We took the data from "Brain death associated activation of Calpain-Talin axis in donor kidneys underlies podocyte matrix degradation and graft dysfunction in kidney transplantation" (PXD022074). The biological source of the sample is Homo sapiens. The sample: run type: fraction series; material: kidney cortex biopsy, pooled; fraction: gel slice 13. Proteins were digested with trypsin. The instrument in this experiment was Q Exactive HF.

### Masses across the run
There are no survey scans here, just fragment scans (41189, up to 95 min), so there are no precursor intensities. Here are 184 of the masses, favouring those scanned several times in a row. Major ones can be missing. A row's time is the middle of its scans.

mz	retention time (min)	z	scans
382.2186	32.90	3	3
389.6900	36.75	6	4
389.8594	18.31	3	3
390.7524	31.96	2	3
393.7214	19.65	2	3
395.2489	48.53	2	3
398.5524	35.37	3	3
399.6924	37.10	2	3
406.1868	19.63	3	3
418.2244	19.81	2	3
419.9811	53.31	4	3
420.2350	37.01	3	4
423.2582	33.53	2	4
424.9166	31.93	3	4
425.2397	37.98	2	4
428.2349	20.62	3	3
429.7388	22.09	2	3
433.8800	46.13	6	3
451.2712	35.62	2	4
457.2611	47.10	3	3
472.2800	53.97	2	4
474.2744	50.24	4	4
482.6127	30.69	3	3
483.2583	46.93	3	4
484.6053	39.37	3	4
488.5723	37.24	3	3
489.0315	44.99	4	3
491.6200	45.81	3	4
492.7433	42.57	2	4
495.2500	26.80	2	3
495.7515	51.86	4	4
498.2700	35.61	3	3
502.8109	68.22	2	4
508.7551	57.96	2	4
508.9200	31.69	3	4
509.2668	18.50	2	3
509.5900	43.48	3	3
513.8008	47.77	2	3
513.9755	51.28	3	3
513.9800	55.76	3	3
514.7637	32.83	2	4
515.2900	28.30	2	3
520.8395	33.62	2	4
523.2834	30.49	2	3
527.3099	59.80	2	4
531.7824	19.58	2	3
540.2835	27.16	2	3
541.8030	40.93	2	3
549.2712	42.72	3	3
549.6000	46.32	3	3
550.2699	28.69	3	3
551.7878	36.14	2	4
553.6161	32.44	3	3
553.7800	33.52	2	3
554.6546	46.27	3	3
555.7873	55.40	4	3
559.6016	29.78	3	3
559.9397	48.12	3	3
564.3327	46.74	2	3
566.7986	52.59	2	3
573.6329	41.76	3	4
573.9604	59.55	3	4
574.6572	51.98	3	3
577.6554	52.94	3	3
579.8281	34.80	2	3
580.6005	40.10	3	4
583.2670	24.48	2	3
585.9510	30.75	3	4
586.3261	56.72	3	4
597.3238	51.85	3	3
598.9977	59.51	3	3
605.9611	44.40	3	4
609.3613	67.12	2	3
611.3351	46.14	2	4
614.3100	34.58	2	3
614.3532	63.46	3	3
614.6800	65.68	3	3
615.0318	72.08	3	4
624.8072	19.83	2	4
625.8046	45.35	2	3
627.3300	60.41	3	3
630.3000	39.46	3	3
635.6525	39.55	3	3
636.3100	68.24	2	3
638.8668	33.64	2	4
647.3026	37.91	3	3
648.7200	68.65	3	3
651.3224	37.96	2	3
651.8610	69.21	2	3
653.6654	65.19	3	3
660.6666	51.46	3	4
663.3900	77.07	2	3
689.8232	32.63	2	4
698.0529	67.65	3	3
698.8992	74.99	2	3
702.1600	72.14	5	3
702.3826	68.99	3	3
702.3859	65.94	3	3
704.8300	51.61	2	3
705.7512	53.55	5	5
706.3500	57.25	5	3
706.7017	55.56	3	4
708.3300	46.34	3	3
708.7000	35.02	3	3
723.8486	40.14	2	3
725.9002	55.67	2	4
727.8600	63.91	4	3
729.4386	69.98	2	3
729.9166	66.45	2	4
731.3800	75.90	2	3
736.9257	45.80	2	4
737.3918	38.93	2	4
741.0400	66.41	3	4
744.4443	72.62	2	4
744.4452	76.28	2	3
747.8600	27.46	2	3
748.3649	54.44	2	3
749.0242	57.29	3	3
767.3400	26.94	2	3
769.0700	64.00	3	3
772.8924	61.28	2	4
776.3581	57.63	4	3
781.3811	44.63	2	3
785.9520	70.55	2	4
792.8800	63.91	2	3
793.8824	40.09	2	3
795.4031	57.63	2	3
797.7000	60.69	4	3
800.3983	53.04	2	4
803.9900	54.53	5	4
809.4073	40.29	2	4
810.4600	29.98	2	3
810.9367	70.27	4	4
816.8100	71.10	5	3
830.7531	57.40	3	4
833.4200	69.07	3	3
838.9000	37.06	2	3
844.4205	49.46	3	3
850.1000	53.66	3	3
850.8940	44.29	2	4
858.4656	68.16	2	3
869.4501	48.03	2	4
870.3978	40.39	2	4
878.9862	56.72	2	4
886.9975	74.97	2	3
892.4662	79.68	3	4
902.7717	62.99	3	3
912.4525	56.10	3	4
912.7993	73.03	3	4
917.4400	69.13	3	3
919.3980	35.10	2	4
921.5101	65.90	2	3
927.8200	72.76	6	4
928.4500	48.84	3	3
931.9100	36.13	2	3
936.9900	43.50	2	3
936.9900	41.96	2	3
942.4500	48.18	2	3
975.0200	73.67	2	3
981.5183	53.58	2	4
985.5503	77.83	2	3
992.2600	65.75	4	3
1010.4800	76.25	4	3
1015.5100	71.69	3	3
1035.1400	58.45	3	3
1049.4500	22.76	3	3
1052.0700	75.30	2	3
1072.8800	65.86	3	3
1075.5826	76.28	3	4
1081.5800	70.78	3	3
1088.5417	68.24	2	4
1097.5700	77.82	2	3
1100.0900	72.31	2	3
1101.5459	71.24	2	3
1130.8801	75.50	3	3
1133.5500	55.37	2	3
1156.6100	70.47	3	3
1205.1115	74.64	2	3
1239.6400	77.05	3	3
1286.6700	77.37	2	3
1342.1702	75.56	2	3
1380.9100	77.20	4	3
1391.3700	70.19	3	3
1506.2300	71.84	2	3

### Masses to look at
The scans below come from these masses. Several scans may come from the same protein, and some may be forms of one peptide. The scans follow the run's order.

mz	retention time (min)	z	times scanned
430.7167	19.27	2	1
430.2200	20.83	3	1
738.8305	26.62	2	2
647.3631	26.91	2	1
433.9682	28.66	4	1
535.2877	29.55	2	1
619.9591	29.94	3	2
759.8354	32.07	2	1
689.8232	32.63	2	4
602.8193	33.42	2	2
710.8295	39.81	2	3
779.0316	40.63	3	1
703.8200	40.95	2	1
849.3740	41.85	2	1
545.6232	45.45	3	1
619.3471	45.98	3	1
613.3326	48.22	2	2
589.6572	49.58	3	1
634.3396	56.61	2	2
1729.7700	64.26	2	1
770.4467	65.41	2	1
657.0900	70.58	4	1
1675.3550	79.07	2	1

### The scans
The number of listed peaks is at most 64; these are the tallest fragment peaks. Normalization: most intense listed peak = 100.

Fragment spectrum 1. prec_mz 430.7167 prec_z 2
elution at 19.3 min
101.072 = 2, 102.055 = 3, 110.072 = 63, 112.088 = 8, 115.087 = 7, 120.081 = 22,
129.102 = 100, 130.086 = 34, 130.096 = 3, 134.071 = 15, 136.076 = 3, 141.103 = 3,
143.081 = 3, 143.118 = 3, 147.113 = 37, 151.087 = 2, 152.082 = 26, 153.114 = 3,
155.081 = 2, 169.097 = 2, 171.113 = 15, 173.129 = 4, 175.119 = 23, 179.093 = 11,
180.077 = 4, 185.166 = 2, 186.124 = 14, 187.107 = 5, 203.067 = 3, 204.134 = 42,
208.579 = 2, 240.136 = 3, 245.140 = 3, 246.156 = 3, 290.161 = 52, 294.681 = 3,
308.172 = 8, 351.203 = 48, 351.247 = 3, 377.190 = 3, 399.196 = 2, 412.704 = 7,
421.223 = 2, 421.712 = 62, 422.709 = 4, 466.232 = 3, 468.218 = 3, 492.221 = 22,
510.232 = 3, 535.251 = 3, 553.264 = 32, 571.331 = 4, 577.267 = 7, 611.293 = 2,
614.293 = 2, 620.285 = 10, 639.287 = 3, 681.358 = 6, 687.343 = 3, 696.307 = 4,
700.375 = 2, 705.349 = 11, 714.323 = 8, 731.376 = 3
First choice: (+42.01)-HKSDFGK
Reliability: probable
Ion assignments: 110.072 is H immonium | 120.081 is F immonium | 129.102 is y1-H2O+ | 130.086 is y1-NH3+ | 147.113 is y1+ | 152.082 is a1+ | 180.077 is b1+ | 186.124 is y2-H2O+ | 187.107 is y2-NH3+ | 203.067 is int SD | 204.134 is y2+ | 290.161 is b2-H2O+ | 308.172 is b2+ | 351.203 is y3+ | 377.190 is b3-H2O+ | 421.712 is precursor-H2O++ | 466.232 is y4+ | 492.221 is b4-H2O+ | 510.232 is b4+ | 535.251 is y5-H2O+ | 553.264 is y5+ | 639.287 is b5-H2O+ | 681.358 is y6+ | 696.307 is b6-H2O+ | 714.323 is b6+

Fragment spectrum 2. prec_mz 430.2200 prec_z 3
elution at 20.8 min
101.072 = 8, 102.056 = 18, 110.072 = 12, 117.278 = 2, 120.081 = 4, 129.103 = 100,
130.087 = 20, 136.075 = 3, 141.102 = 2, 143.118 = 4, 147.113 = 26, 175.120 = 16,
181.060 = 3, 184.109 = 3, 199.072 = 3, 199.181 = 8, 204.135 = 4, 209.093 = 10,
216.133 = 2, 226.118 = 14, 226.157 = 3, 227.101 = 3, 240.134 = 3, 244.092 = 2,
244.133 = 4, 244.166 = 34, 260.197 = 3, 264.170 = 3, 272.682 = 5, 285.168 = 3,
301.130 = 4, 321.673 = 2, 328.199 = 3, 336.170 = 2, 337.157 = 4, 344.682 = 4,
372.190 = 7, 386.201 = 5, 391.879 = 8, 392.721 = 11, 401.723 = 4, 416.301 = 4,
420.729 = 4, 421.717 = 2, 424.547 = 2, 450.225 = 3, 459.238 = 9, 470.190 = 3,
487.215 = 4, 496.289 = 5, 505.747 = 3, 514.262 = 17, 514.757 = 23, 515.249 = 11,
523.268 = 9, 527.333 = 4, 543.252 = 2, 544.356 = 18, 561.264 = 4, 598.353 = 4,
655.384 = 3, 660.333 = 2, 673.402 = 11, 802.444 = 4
First choice: DKQDEEQRLK
Reliability: confident
Ion assignments: 101.072 is Q immonium | 102.056 is E immonium | 129.103 is y1-H2O+ | 130.087 is y1-NH3+ | 147.113 is y1+ | 216.133 is a2+ | 226.118 is b2-H2O+ | 227.101 is b2-NH3+ | 244.092 is int QD | 244.133 is b2+ | 260.197 is y2+ | 264.170 is y4-NH3++ | 272.682 is y4++ | 285.168 is int QR | 328.199 is y5-H2O++ | 372.190 is b3+ | 391.879 is y9+++ | 392.721 is y6-H2O++ | 401.723 is y6++ | 416.301 is y3+ | 424.547 is precursor-NH3+++ | 459.238 is y7++ | 470.190 is b4-NH3+ | 487.215 is b4+ | 514.262 is y8-H2O++ | 514.757 is y8-NH3++ | 523.268 is y8++ | 527.333 is y4-NH3+ | 543.252 is int EEQR | 544.356 is y4+ | 655.384 is y5-H2O+ | 673.402 is y5+ | 802.444 is y6+

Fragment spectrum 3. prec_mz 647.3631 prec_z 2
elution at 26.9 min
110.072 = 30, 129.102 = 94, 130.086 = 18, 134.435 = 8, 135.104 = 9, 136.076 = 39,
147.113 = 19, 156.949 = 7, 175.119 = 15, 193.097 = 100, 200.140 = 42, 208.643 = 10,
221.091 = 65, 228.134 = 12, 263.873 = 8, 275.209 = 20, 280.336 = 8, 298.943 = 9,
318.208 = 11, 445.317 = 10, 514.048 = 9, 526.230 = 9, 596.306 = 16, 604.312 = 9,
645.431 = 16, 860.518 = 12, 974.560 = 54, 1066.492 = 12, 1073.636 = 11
First choice: GYVNNTTVAVKK
Reliability: confident
Ion assignments: 129.102 is y1-H2O+ | 130.086 is y1-NH3+ | 136.076 is Y immonium | 147.113 is y1+ | 193.097 is a2+ | 221.091 is b2+ | 275.209 is y2+ | 445.317 is y4+ | 645.431 is y6+ | 860.518 is y8+ | 974.560 is y9+ | 1073.636 is y10+

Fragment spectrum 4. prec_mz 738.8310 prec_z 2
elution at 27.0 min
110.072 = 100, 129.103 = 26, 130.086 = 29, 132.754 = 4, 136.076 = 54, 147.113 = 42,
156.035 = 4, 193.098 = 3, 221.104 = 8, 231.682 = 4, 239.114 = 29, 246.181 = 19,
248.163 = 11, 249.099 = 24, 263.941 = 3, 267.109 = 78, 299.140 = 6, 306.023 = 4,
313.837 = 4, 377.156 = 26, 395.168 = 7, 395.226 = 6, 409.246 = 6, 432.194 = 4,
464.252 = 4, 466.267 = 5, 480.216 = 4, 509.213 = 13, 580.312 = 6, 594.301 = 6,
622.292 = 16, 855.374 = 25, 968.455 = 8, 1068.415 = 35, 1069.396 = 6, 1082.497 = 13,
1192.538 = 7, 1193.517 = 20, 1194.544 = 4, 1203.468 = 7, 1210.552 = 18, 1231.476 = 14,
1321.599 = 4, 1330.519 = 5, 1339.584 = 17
First choice: HEQNIDC(+57.02)GGGYVK
Reliability: confident
Ion assignments: 110.072 is H immonium | 129.103 is y1-H2O+ | 130.086 is y1-NH3+ | 136.076 is Y immonium | 147.113 is y1+ | 239.114 is a2+ | 246.181 is y2+ | 249.099 is b2-H2O+ | 267.109 is b2+ | 377.156 is b3-H2O+ | 395.168 is b3+ | 409.246 is y3+ | 466.267 is y4+ | 509.213 is b4+ | 580.312 is y6+ | 594.301 is a5+ | 622.292 is b5+ | 855.374 is y8+ | 968.455 is y9+ | 1068.415 is b10+ | 1082.497 is y10+ | 1192.538 is y11-H2O+ | 1193.517 is y11-NH3+ | 1210.552 is y11+ | 1231.476 is b11+ | 1321.599 is y12-H2O+ | 1339.584 is y12+

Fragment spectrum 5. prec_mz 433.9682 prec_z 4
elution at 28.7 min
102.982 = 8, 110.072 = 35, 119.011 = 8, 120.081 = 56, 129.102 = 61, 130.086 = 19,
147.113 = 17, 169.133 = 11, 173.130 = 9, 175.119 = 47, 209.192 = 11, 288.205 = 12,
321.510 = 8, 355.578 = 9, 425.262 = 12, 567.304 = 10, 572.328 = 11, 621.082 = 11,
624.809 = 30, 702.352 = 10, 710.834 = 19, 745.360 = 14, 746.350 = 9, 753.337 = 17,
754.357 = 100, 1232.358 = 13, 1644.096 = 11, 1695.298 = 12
First choice: KPSGDDRYNQFHIR
Reliability: confident
Ion assignments: 110.072 is H immonium | 120.081 is F immonium | 175.119 is y1+ | 288.205 is y2+ | 425.262 is y3+ | 567.304 is y8++ | 572.328 is y4+ | 624.809 is y9++ | 710.834 is y11++ | 745.360 is y12-H2O++ | 754.357 is y12++

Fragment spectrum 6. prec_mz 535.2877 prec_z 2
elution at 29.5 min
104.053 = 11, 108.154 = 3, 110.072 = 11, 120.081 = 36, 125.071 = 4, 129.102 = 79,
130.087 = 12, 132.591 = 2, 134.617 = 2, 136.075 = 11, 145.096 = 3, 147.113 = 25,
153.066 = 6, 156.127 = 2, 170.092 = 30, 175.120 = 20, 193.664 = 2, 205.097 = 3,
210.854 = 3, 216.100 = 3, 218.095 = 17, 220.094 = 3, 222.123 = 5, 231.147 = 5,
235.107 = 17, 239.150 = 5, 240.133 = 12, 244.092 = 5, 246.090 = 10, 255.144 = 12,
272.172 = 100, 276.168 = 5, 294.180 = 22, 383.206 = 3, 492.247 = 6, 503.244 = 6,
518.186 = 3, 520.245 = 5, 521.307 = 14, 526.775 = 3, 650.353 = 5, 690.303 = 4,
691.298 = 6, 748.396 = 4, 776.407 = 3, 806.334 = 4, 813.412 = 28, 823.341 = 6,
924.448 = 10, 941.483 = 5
First choice: KQYEGGIFK
Reliability: confident
Ion assignments: 120.081 is F immonium | 129.102 is y1-H2O+ | 130.087 is y1-NH3+ | 136.075 is Y immonium | 147.113 is y1+ | 239.150 is b2-H2O+ | 240.133 is b2-NH3+ | 244.092 is int EGG | 294.180 is y2+ | 521.307 is y5+ | 526.775 is precursor-NH3++ | 650.353 is y6+ | 748.396 is a7+ | 776.407 is b7+ | 813.412 is y7+ | 924.448 is y8-NH3+ | 941.483 is y8+

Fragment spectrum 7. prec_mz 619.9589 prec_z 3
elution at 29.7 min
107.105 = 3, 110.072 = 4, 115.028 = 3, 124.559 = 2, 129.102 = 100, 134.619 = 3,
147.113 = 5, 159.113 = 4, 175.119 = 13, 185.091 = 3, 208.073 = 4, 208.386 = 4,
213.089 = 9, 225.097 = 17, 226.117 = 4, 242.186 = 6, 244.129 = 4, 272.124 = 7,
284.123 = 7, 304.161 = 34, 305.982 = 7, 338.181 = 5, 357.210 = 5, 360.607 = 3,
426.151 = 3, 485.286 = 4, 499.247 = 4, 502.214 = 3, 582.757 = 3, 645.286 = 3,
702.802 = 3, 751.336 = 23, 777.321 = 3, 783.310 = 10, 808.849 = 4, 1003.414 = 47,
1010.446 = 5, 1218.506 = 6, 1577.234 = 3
First choice: IKDPDASKPED(+57.02)WDER
Reliability: unlikely
Other contenders: IKDPDASKPEDWD(+57.02)ER (unlikely)
The site of the modification is ambiguous.
Ion assignments for the leading candidate: 175.119 is y1+ | 242.186 is b2+ | 284.123 is int PDA | 304.161 is y2+ | 357.210 is b3+ | 499.247 is int PDASK | 502.214 is y7++ | 645.286 is y10++ | 702.802 is y11++ | 751.336 is y12++ | 777.321 is y5+ | 808.849 is y13++ | 1003.414 is y7+

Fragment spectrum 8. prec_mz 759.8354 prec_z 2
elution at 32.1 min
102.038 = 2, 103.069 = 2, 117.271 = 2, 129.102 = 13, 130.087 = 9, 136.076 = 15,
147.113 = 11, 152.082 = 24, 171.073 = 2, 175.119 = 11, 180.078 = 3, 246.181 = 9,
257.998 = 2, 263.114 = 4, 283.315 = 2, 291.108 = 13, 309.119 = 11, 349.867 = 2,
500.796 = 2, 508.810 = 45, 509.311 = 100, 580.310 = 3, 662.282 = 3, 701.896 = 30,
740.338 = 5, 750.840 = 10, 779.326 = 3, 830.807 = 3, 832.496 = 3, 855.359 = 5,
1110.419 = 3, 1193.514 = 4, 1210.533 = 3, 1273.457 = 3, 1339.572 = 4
Against scan 4, this peptide measures about 42.01 Da heavier. Shared peaks include that scan's y1+, y2+, y6+, y8+, y11+ and y12+. Shifted by that mass: scan 4's b2+ to 309.119, b10+ to 1110.419.
First choice: (+42.01)-HEQNIDC(+57.02)GGGYVK
Reliability: probable
Ion assignments: 129.102 is y1-H2O+ | 130.087 is y1-NH3+ | 136.076 is Y immonium | 147.113 is y1+ | 152.082 is a1+ | 180.078 is b1+ | 246.181 is y2+ | 291.108 is b2-H2O+ | 309.119 is b2+ | 580.310 is y6+ | 740.338 is y7+ | 750.840 is precursor-H2O++ | 779.326 is b6+ | 855.359 is y8+ | 1110.419 is b10+ | 1193.514 is y11-NH3+ | 1210.533 is y11+ | 1339.572 is y12+

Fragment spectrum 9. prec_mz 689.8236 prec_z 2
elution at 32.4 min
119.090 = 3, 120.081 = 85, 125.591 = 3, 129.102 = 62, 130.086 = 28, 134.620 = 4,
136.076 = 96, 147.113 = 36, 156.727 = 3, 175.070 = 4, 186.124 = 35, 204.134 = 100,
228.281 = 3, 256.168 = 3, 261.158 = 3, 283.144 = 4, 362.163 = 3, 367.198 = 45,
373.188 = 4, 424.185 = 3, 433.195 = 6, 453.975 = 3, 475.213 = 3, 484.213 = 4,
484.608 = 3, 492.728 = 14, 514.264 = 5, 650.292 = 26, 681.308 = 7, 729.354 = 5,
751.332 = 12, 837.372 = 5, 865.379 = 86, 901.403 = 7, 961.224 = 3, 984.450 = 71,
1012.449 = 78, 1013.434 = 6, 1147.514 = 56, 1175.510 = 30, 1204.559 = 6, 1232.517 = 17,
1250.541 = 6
First choice: SSFRGDTNFYGK
Reliability: confident
Ion assignments: 120.081 is F immonium | 129.102 is y1-H2O+ | 130.086 is y1-NH3+ | 136.076 is Y immonium | 147.113 is y1+ | 175.070 is b2+ | 186.124 is y2-H2O+ | 204.134 is y2+ | 367.198 is y3+ | 424.185 is b8-H2O++ | 433.195 is b8++ | 514.264 is y4+ | 650.292 is b6+ | 681.308 is precursor-NH3++ | 729.354 is y6+ | 751.332 is b7+ | 865.379 is b8+ | 901.403 is y8+ | 984.450 is a9+ | 1012.449 is b9+ | 1147.514 is a10+ | 1175.510 is b10+ | 1204.559 is y10+ | 1232.517 is b11+

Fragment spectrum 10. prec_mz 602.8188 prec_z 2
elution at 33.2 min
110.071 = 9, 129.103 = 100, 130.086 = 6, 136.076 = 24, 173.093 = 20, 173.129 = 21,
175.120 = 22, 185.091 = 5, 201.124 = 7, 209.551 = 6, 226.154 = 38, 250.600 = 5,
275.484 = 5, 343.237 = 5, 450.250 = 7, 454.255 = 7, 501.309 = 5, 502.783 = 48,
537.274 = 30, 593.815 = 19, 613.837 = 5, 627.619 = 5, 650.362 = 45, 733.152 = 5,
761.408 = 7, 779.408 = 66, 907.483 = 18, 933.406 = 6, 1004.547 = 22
First choice: EAPKELSFGAR
Reliability: confident
Ion assignments: 173.093 is a2+ | 173.129 is int LS-CO | 175.120 is y1+ | 201.124 is int LS | 226.154 is int PK | 450.250 is y4+ | 454.255 is y8++ | 502.783 is y9++ | 537.274 is y5+ | 593.815 is precursor-H2O++ | 650.362 is y6+ | 761.408 is y7-H2O+ | 779.408 is y7+ | 907.483 is y8+ | 1004.547 is y9+

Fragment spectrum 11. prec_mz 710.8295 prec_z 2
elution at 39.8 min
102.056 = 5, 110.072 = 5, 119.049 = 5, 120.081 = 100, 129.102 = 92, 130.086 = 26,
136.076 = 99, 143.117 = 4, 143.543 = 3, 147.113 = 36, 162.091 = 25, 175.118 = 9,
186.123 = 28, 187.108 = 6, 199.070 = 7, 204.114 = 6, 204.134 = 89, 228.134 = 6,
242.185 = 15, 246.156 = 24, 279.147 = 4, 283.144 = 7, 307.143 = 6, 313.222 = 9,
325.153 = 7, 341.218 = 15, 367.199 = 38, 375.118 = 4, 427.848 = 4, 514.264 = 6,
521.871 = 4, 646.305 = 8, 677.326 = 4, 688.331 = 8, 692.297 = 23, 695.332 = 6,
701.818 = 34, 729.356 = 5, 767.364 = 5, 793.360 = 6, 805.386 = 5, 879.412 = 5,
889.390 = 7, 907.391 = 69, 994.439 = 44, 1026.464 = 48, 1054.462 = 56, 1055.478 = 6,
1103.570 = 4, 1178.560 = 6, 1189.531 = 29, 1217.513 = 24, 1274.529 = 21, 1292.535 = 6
Relative to scan 9, the neutral mass is about 42.01 Da heavier. The peaks in common include scan 9's y1+, y2+, y3+, y4+ and y6+. Shifted by that mass: scan 9's b6+ to 692.297, b7+ to 793.360, b8+ to 907.391, b9+ to 1054.462, b10+ to 1217.513.
First choice: (+42.01)-SSFRGDTNFYGK
Reliability: probable
Ion assignments: 102.056 is a1+ | 120.081 is F immonium | 129.102 is y1-H2O+ | 130.086 is y1-NH3+ | 136.076 is Y immonium | 147.113 is y1+ | 186.123 is y2-H2O+ | 187.108 is y2-NH3+ | 199.070 is b2-H2O+ | 204.134 is y2+ | 367.199 is y3+ | 514.264 is y4+ | 646.305 is y11++ | 692.297 is b6+ | 701.818 is precursor-H2O++ | 729.356 is y6+ | 793.360 is b7+ | 889.390 is b8-H2O+ | 907.391 is b8+ | 1026.464 is a9+ | 1054.462 is b9+ | 1189.531 is a10+ | 1217.513 is b10+ | 1274.529 is b11+

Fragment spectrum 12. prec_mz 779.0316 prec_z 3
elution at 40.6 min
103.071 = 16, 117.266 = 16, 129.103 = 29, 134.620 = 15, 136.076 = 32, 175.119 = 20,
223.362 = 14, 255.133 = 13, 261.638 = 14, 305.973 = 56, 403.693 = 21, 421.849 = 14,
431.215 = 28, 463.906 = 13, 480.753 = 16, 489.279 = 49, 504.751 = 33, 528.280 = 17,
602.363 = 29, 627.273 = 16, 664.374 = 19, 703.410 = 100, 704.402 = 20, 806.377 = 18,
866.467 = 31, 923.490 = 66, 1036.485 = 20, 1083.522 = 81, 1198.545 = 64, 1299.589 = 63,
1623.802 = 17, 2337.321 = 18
First choice: RNEKYDMVTDC(+57.02)GYTISQVR
Reliability: confident
Ion assignments: 136.076 is Y immonium | 175.119 is y1+ | 403.693 is b6++ | 489.279 is y4+ | 528.280 is b4+ | 602.363 is y5+ | 703.410 is y6+ | 806.377 is b6+ | 866.467 is y7+ | 923.490 is y8+ | 1036.485 is b8+ | 1083.522 is y9+ | 1198.545 is y10+ | 1299.589 is y11+

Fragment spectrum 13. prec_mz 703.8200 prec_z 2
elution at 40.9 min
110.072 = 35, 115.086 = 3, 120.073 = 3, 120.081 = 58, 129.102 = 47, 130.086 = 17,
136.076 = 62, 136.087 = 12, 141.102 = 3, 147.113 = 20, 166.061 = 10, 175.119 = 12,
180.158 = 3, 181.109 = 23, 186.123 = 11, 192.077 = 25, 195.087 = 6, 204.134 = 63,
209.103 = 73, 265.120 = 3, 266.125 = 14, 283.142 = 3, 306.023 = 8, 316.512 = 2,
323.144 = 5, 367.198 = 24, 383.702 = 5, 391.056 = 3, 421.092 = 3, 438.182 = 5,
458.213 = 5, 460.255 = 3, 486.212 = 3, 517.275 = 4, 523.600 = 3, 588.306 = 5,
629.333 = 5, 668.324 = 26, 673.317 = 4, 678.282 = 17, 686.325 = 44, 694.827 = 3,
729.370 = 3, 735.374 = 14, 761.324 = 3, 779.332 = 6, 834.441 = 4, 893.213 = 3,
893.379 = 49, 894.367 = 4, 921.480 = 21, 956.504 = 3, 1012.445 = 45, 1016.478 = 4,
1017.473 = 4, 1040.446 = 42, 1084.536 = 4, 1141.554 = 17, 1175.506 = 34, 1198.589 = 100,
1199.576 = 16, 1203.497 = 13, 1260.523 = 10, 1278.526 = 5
First choice: S(+27.99)SFRGDTNFYGK
Reliability: unlikely
Other contenders: SS(+27.99)FRGDTNFYGK (unlikely); (+27.99)-SSFRGDTNFYGK (unlikely)
The site of the modification is ambiguous.
Ion assignments for the leading candidate: 120.081 is F immonium | 129.102 is y1-H2O+ | 130.086 is y1-NH3+ | 136.076 is Y immonium | 147.113 is y1+ | 186.123 is y2-H2O+ | 204.134 is y2+ | 367.198 is y3+ | 438.182 is b8-H2O++ | 678.282 is b6+ | 694.827 is precursor-H2O++ | 729.370 is y6+ | 761.324 is b7-H2O+ | 779.332 is b7+ | 893.379 is b8+ | 1012.445 is a9+ | 1040.446 is b9+ | 1175.506 is a10+ | 1203.497 is b10+ | 1260.523 is b11+

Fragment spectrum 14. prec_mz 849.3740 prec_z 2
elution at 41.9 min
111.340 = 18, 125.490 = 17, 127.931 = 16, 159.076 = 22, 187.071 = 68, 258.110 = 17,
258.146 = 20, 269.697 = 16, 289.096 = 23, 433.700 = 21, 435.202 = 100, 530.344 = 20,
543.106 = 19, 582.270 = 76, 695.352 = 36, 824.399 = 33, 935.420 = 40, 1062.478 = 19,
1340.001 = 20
First choice: DATSNEQQELFC(+57.02)QK
Reliability: probable
Ion assignments: 159.076 is a2+ | 187.071 is b2+ | 258.110 is int EQ | 258.146 is y2-NH3+ | 289.096 is int C(+57.02)Q | 435.202 is y3+ | 582.270 is y4+ | 695.352 is y5+ | 824.399 is y6+ | 935.420 is y7-NH3+

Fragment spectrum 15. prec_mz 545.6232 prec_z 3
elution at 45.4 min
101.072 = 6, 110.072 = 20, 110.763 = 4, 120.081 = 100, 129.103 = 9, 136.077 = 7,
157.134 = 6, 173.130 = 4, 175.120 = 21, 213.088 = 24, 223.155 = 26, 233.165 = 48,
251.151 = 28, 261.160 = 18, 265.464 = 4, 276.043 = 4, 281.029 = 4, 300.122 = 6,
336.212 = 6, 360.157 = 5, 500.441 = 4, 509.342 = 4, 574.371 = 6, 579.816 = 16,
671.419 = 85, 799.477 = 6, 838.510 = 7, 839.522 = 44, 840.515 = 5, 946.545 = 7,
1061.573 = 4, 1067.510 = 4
First choice: FLESPDFQPSIAKR
Reliability: confident
Ion assignments: 101.072 is Q immonium | 120.081 is F immonium | 175.120 is y1+ | 213.088 is int PD | 233.165 is a2+ | 261.160 is b2+ | 336.212 is y6++ | 360.157 is int PDF | 574.371 is y5+ | 579.816 is y10++ | 671.419 is y6+ | 799.477 is y7+ | 946.545 is y8+ | 1061.573 is y9+

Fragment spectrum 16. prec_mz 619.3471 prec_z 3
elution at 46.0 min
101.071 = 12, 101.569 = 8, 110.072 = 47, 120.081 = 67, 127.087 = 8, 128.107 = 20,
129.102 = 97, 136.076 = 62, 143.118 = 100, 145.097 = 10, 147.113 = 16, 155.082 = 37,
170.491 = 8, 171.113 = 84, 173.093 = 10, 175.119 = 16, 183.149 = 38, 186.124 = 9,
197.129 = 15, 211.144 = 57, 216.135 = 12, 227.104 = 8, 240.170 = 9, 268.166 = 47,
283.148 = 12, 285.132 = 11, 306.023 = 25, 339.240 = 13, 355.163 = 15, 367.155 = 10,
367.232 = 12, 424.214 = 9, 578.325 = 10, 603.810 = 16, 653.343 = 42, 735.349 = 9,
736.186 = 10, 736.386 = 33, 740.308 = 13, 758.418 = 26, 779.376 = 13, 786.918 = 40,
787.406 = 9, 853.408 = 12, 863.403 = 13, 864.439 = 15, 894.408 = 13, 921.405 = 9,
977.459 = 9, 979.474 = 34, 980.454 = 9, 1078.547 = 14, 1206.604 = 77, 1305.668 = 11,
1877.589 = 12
First choice: GLVAIPVSIFYSVPHQ(+0.98)K
Reliability: possible
Ion assignments: 110.072 is H immonium | 120.081 is F immonium | 129.102 is y1-H2O+ | 136.076 is Y immonium | 143.118 is a2+ | 147.113 is y1+ | 171.113 is b2+ | 183.149 is int IP-CO | 197.129 is int PV | 211.144 is int IP | 603.810 is y10++ | 653.343 is y11++ | 758.418 is y13++ | 1206.604 is y10+ | 1305.668 is y11+

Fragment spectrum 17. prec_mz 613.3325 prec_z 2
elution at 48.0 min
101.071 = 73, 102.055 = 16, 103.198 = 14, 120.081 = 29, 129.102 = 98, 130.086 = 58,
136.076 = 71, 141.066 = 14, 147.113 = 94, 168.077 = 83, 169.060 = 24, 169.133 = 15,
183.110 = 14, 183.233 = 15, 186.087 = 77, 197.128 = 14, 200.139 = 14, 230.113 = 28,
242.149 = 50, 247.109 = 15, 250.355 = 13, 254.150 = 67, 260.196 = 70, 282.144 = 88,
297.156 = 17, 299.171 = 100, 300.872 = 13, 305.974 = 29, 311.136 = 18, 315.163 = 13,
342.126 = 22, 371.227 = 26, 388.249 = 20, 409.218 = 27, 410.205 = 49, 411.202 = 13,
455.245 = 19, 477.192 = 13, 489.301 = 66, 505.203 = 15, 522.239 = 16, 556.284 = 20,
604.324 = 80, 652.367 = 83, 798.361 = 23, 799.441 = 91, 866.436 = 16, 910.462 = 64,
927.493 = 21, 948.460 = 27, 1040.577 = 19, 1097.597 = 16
First choice: QGIQFYTQLK
Reliability: confident
Ion assignments: 101.071 is a1+ | 120.081 is F immonium | 129.102 is y1-H2O+ | 130.086 is y1-NH3+ | 136.076 is Y immonium | 147.113 is y1+ | 168.077 is b2-H2O+ | 169.060 is b2-NH3+ | 186.087 is b2+ | 230.113 is int TQ | 242.149 is int IQ | 260.196 is y2+ | 282.144 is b3-NH3+ | 299.171 is b3+ | 311.136 is int FY | 371.227 is y3-NH3+ | 409.218 is b4-H2O+ | 410.205 is b4-NH3+ | 455.245 is y7-H2O++ | 489.301 is y4+ | 556.284 is b5-H2O+ | 604.324 is precursor-H2O++ | 652.367 is y5+ | 799.441 is y6+ | 910.462 is y7-NH3+ | 927.493 is y7+ | 948.460 is b8-H2O+ | 1040.577 is y8+ | 1097.597 is y9+

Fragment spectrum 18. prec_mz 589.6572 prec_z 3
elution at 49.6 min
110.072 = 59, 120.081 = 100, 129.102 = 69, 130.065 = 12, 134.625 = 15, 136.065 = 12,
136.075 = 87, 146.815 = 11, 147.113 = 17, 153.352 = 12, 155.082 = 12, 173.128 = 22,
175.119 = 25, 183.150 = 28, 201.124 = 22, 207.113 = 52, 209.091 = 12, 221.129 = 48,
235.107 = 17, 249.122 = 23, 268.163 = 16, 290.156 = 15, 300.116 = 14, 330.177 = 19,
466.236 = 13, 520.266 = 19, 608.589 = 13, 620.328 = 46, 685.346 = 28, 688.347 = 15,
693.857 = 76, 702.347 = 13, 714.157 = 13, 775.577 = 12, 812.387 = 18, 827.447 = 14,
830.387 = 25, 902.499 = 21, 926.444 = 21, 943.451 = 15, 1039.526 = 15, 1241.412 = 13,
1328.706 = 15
First choice: LGPLFSLLNENHREK
Reliability: confident
Ion assignments: 110.072 is H immonium | 120.081 is F immonium | 129.102 is y1-H2O+ | 147.113 is y1+ | 268.163 is b3+ | 520.266 is y8++ | 620.328 is y10++ | 685.346 is y11-NH3++ | 693.857 is y11++ | 827.447 is y14++ | 926.444 is y7+ | 1039.526 is y8+

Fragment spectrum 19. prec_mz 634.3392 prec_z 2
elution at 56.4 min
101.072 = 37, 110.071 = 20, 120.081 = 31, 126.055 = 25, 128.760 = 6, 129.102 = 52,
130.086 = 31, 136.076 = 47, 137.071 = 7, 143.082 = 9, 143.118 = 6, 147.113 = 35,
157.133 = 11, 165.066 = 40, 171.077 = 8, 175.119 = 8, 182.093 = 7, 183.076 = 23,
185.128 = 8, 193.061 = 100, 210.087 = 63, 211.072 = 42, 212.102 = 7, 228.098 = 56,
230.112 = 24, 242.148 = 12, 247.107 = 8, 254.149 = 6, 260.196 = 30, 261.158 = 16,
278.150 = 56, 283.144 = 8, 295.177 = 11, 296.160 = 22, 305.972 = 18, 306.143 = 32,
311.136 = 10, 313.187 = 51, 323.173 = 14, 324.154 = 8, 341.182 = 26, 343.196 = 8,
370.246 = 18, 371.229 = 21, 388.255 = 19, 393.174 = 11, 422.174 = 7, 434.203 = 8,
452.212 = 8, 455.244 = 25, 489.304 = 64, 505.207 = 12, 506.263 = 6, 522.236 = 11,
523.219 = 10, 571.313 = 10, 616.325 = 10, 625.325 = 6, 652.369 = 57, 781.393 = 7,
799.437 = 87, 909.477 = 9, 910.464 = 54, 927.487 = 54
Relative to scan 17, the neutral mass is about 42.01 Da heavier. The peaks in common include scan 17's y1+, y2+, y4+, y5+, y6+ and y7+. Shifted by that mass: scan 17's b2+ to 228.098, b3+ to 341.182.
First choice: (+42.01)-QGIQFYTQLK
Reliability: possible
Ion assignments: 101.072 is Q immonium | 120.081 is F immonium | 129.102 is y1-H2O+ | 130.086 is y1-NH3+ | 136.076 is Y immonium | 143.082 is a1+ | 147.113 is y1+ | 171.077 is b1+ | 210.087 is b2-H2O+ | 211.072 is b2-NH3+ | 212.102 is int TQ-H2O | 228.098 is b2+ | 230.112 is int TQ | 242.148 is int IQ | 260.196 is y2+ | 313.187 is a3+ | 323.173 is b3-H2O+ | 324.154 is b3-NH3+ | 341.182 is b3+ | 343.196 is int TQL | 370.246 is y3-H2O+ | 371.229 is y3-NH3+ | 388.255 is y3+ | 452.212 is b4-NH3+ | 455.244 is y7-H2O++ | 489.304 is y4+ | 506.263 is int YTQL | 625.325 is precursor-H2O++ | 652.369 is y5+ | 799.437 is y6+ | 909.477 is y7-H2O+ | 910.464 is y7-NH3+ | 927.487 is y7+

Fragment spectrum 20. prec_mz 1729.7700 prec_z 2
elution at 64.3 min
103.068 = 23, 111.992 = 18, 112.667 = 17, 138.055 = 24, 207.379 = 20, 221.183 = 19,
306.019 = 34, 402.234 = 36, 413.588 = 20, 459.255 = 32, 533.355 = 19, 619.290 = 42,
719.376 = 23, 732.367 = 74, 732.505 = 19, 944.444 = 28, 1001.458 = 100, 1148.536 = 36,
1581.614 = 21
First choice: LFPNSLDQTDMHGDSEYNIMFGPDIC(+57.02)GPGTK picked at isotope +2
Reliability: possible
Ion assignments: 402.234 is y4+ | 459.255 is y5+ | 619.290 is y6+ | 732.367 is y7+ | 944.444 is y9+ | 1001.458 is y10+ | 1148.536 is y11+

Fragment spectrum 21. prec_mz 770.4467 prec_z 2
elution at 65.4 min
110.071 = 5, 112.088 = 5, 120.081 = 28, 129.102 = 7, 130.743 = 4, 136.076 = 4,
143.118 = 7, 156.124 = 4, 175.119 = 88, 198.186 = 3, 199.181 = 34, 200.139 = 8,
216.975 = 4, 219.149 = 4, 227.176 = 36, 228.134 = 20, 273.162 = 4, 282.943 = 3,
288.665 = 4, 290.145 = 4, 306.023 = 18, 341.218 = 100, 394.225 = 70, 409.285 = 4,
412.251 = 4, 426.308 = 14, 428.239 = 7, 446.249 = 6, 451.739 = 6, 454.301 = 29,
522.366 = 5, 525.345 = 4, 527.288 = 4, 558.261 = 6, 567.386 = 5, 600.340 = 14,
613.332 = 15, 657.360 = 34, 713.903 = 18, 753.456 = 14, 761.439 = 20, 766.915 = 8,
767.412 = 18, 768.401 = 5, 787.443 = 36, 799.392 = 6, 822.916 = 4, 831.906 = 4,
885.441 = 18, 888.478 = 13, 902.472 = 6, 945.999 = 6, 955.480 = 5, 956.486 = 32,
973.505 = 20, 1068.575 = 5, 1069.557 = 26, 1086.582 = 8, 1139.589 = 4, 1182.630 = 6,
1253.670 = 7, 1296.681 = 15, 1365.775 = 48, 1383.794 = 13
First choice: no confident match

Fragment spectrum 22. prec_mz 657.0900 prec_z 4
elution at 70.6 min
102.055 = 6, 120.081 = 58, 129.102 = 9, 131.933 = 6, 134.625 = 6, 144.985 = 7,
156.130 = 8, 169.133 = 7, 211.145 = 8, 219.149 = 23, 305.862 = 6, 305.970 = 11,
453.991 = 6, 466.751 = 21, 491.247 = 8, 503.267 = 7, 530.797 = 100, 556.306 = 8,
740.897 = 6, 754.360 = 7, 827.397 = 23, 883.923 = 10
First choice: FVQQLLELFDSEDPRERDFLK picked at isotope +1
Reliability: possible
Ion assignments: 102.055 is E immonium | 120.081 is F immonium | 129.102 is y1-H2O+ | 219.149 is a2+ | 503.267 is b4+ | 530.797 is y8++ | 827.397 is y13++ | 883.923 is y14++

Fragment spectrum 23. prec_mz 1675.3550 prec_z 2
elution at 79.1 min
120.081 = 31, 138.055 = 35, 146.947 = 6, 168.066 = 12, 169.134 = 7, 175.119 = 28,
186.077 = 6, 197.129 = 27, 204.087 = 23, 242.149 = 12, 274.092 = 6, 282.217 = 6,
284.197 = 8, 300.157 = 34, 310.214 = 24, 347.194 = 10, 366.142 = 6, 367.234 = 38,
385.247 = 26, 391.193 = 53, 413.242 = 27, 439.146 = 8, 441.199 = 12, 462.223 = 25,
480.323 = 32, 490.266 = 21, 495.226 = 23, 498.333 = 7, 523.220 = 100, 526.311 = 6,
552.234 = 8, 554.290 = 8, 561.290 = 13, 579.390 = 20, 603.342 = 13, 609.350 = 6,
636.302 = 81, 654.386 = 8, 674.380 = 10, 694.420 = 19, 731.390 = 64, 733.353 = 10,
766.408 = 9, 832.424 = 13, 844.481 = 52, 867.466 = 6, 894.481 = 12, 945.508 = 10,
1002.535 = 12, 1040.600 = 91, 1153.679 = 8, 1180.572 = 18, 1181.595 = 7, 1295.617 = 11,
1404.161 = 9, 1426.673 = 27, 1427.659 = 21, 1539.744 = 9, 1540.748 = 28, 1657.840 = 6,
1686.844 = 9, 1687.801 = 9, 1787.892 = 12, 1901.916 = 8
First choice: LEGLIQPDDLINQLTFIMDANQTYLVSER
Reliability: confident
Ion assignments: 120.081 is F immonium | 175.119 is y1+ | 284.197 is int GLI | 300.157 is b3+ | 385.247 is a4+ | 391.193 is y3+ | 413.242 is b4+ | 441.199 is int PDDL | 490.266 is y4+ | 603.342 is y5+ | 654.386 is b6+ | 766.408 is y6+ | 867.466 is y7+ | 1180.572 is y10+ | 1295.617 is y11+ | 1404.161 is y24-NH3++ | 1426.673 is y12+ | 1539.744 is y13+ | 1686.844 is y14+ | 1787.892 is y15+

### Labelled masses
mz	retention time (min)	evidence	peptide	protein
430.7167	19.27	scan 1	(+42.01)-HKSDFGK	CALR
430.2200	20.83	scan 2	DKQDEEQRLK	CALR
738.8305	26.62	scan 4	HEQNIDC(+57.02)GGGYVK	CALR
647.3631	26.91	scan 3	GYVNNTTVAVKK	IRAK4
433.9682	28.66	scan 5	KPSGDDRYNQFHIR	IRAK4
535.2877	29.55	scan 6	KQYEGGIFK	UMPS
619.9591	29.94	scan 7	IKDPDASKPED(+57.02)WDER (only a guess)	CALR, if the peptide is right
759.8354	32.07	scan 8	(+42.01)-HEQNIDC(+57.02)GGGYVK	CALR
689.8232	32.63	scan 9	SSFRGDTNFYGK	ALDH6A1
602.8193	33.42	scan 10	EAPKELSFGAR	UMPS
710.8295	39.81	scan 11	(+42.01)-SSFRGDTNFYGK	ALDH6A1
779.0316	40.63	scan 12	RNEKYDMVTDC(+57.02)GYTISQVR	OLFML3
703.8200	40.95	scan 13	S(+27.99)SFRGDTNFYGK (site uncertain)	ALDH6A1
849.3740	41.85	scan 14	DATSNEQQELFC(+57.02)QK	PPP2R5A
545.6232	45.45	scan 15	FLESPDFQPSIAKR	PPP2R5A
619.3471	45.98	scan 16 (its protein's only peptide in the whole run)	GLVAIPVSIFYSVPHQ(+0.98)K (only a guess)	KYAT1, if the peptide is right (rests on one peptide)
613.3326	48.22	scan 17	QGIQFYTQLK	ALDH6A1
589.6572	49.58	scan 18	LGPLFSLLNENHREK	PSMD5
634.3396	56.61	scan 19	(+42.01)-QGIQFYTQLK (uncertain)	ALDH6A1, if the peptide is right
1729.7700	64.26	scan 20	LFPNSLDQTDMHGDSEYNIMFGPDIC(+57.02)GPGTK picked at isotope +2 (uncertain)	CALR, if the peptide is right
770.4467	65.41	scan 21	unknown	-
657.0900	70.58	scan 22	FVQQLLELFDSEDPRERDFLK picked at isotope +1 (uncertain)	PPP2R5A, if the peptide is right
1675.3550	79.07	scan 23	LEGLIQPDDLINQLTFIMDANQTYLVSER	FAF2

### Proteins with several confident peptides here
- Scans 1, 2, 4 and 8: 3 peptides of Calreticulin (CALR, P27797). These scans cover residues 42-48, 99-111 and 359-368 of its 417 residues. Scans 7 and 20 may belong here too.
- Scans 3 and 5: 2 peptides of Interleukin-1 receptor-associated kinase 4 (IRAK4, Q9NWZ3). These scans cover residues 41-54 and 203-214 of its 460 residues.
- Scans 6 and 10: 2 peptides of Uridine 5'-monophosphate synthase (UMPS, P11172). These scans cover residues 220-230 and 324-332 of its 480 residues.
- Scans 9, 11, 13 and 17: 2 peptides of Methylmalonate-semialdehyde/malonate-semialdehyde dehydrogenase [acylating], mitochondrial (ALDH6A1, Q02252). These scans cover residues 489-510 of its 535 residues. Scan 19 may belong here too.
- Scans 14 and 15: 2 peptides of Serine/threonine-protein phosphatase 2A 56 kDa regulatory subunit alpha isoform (PPP2R5A, Q15172). These scans cover residues 61-74 and 169-182 of its 486 residues. Scan 22 may belong here too.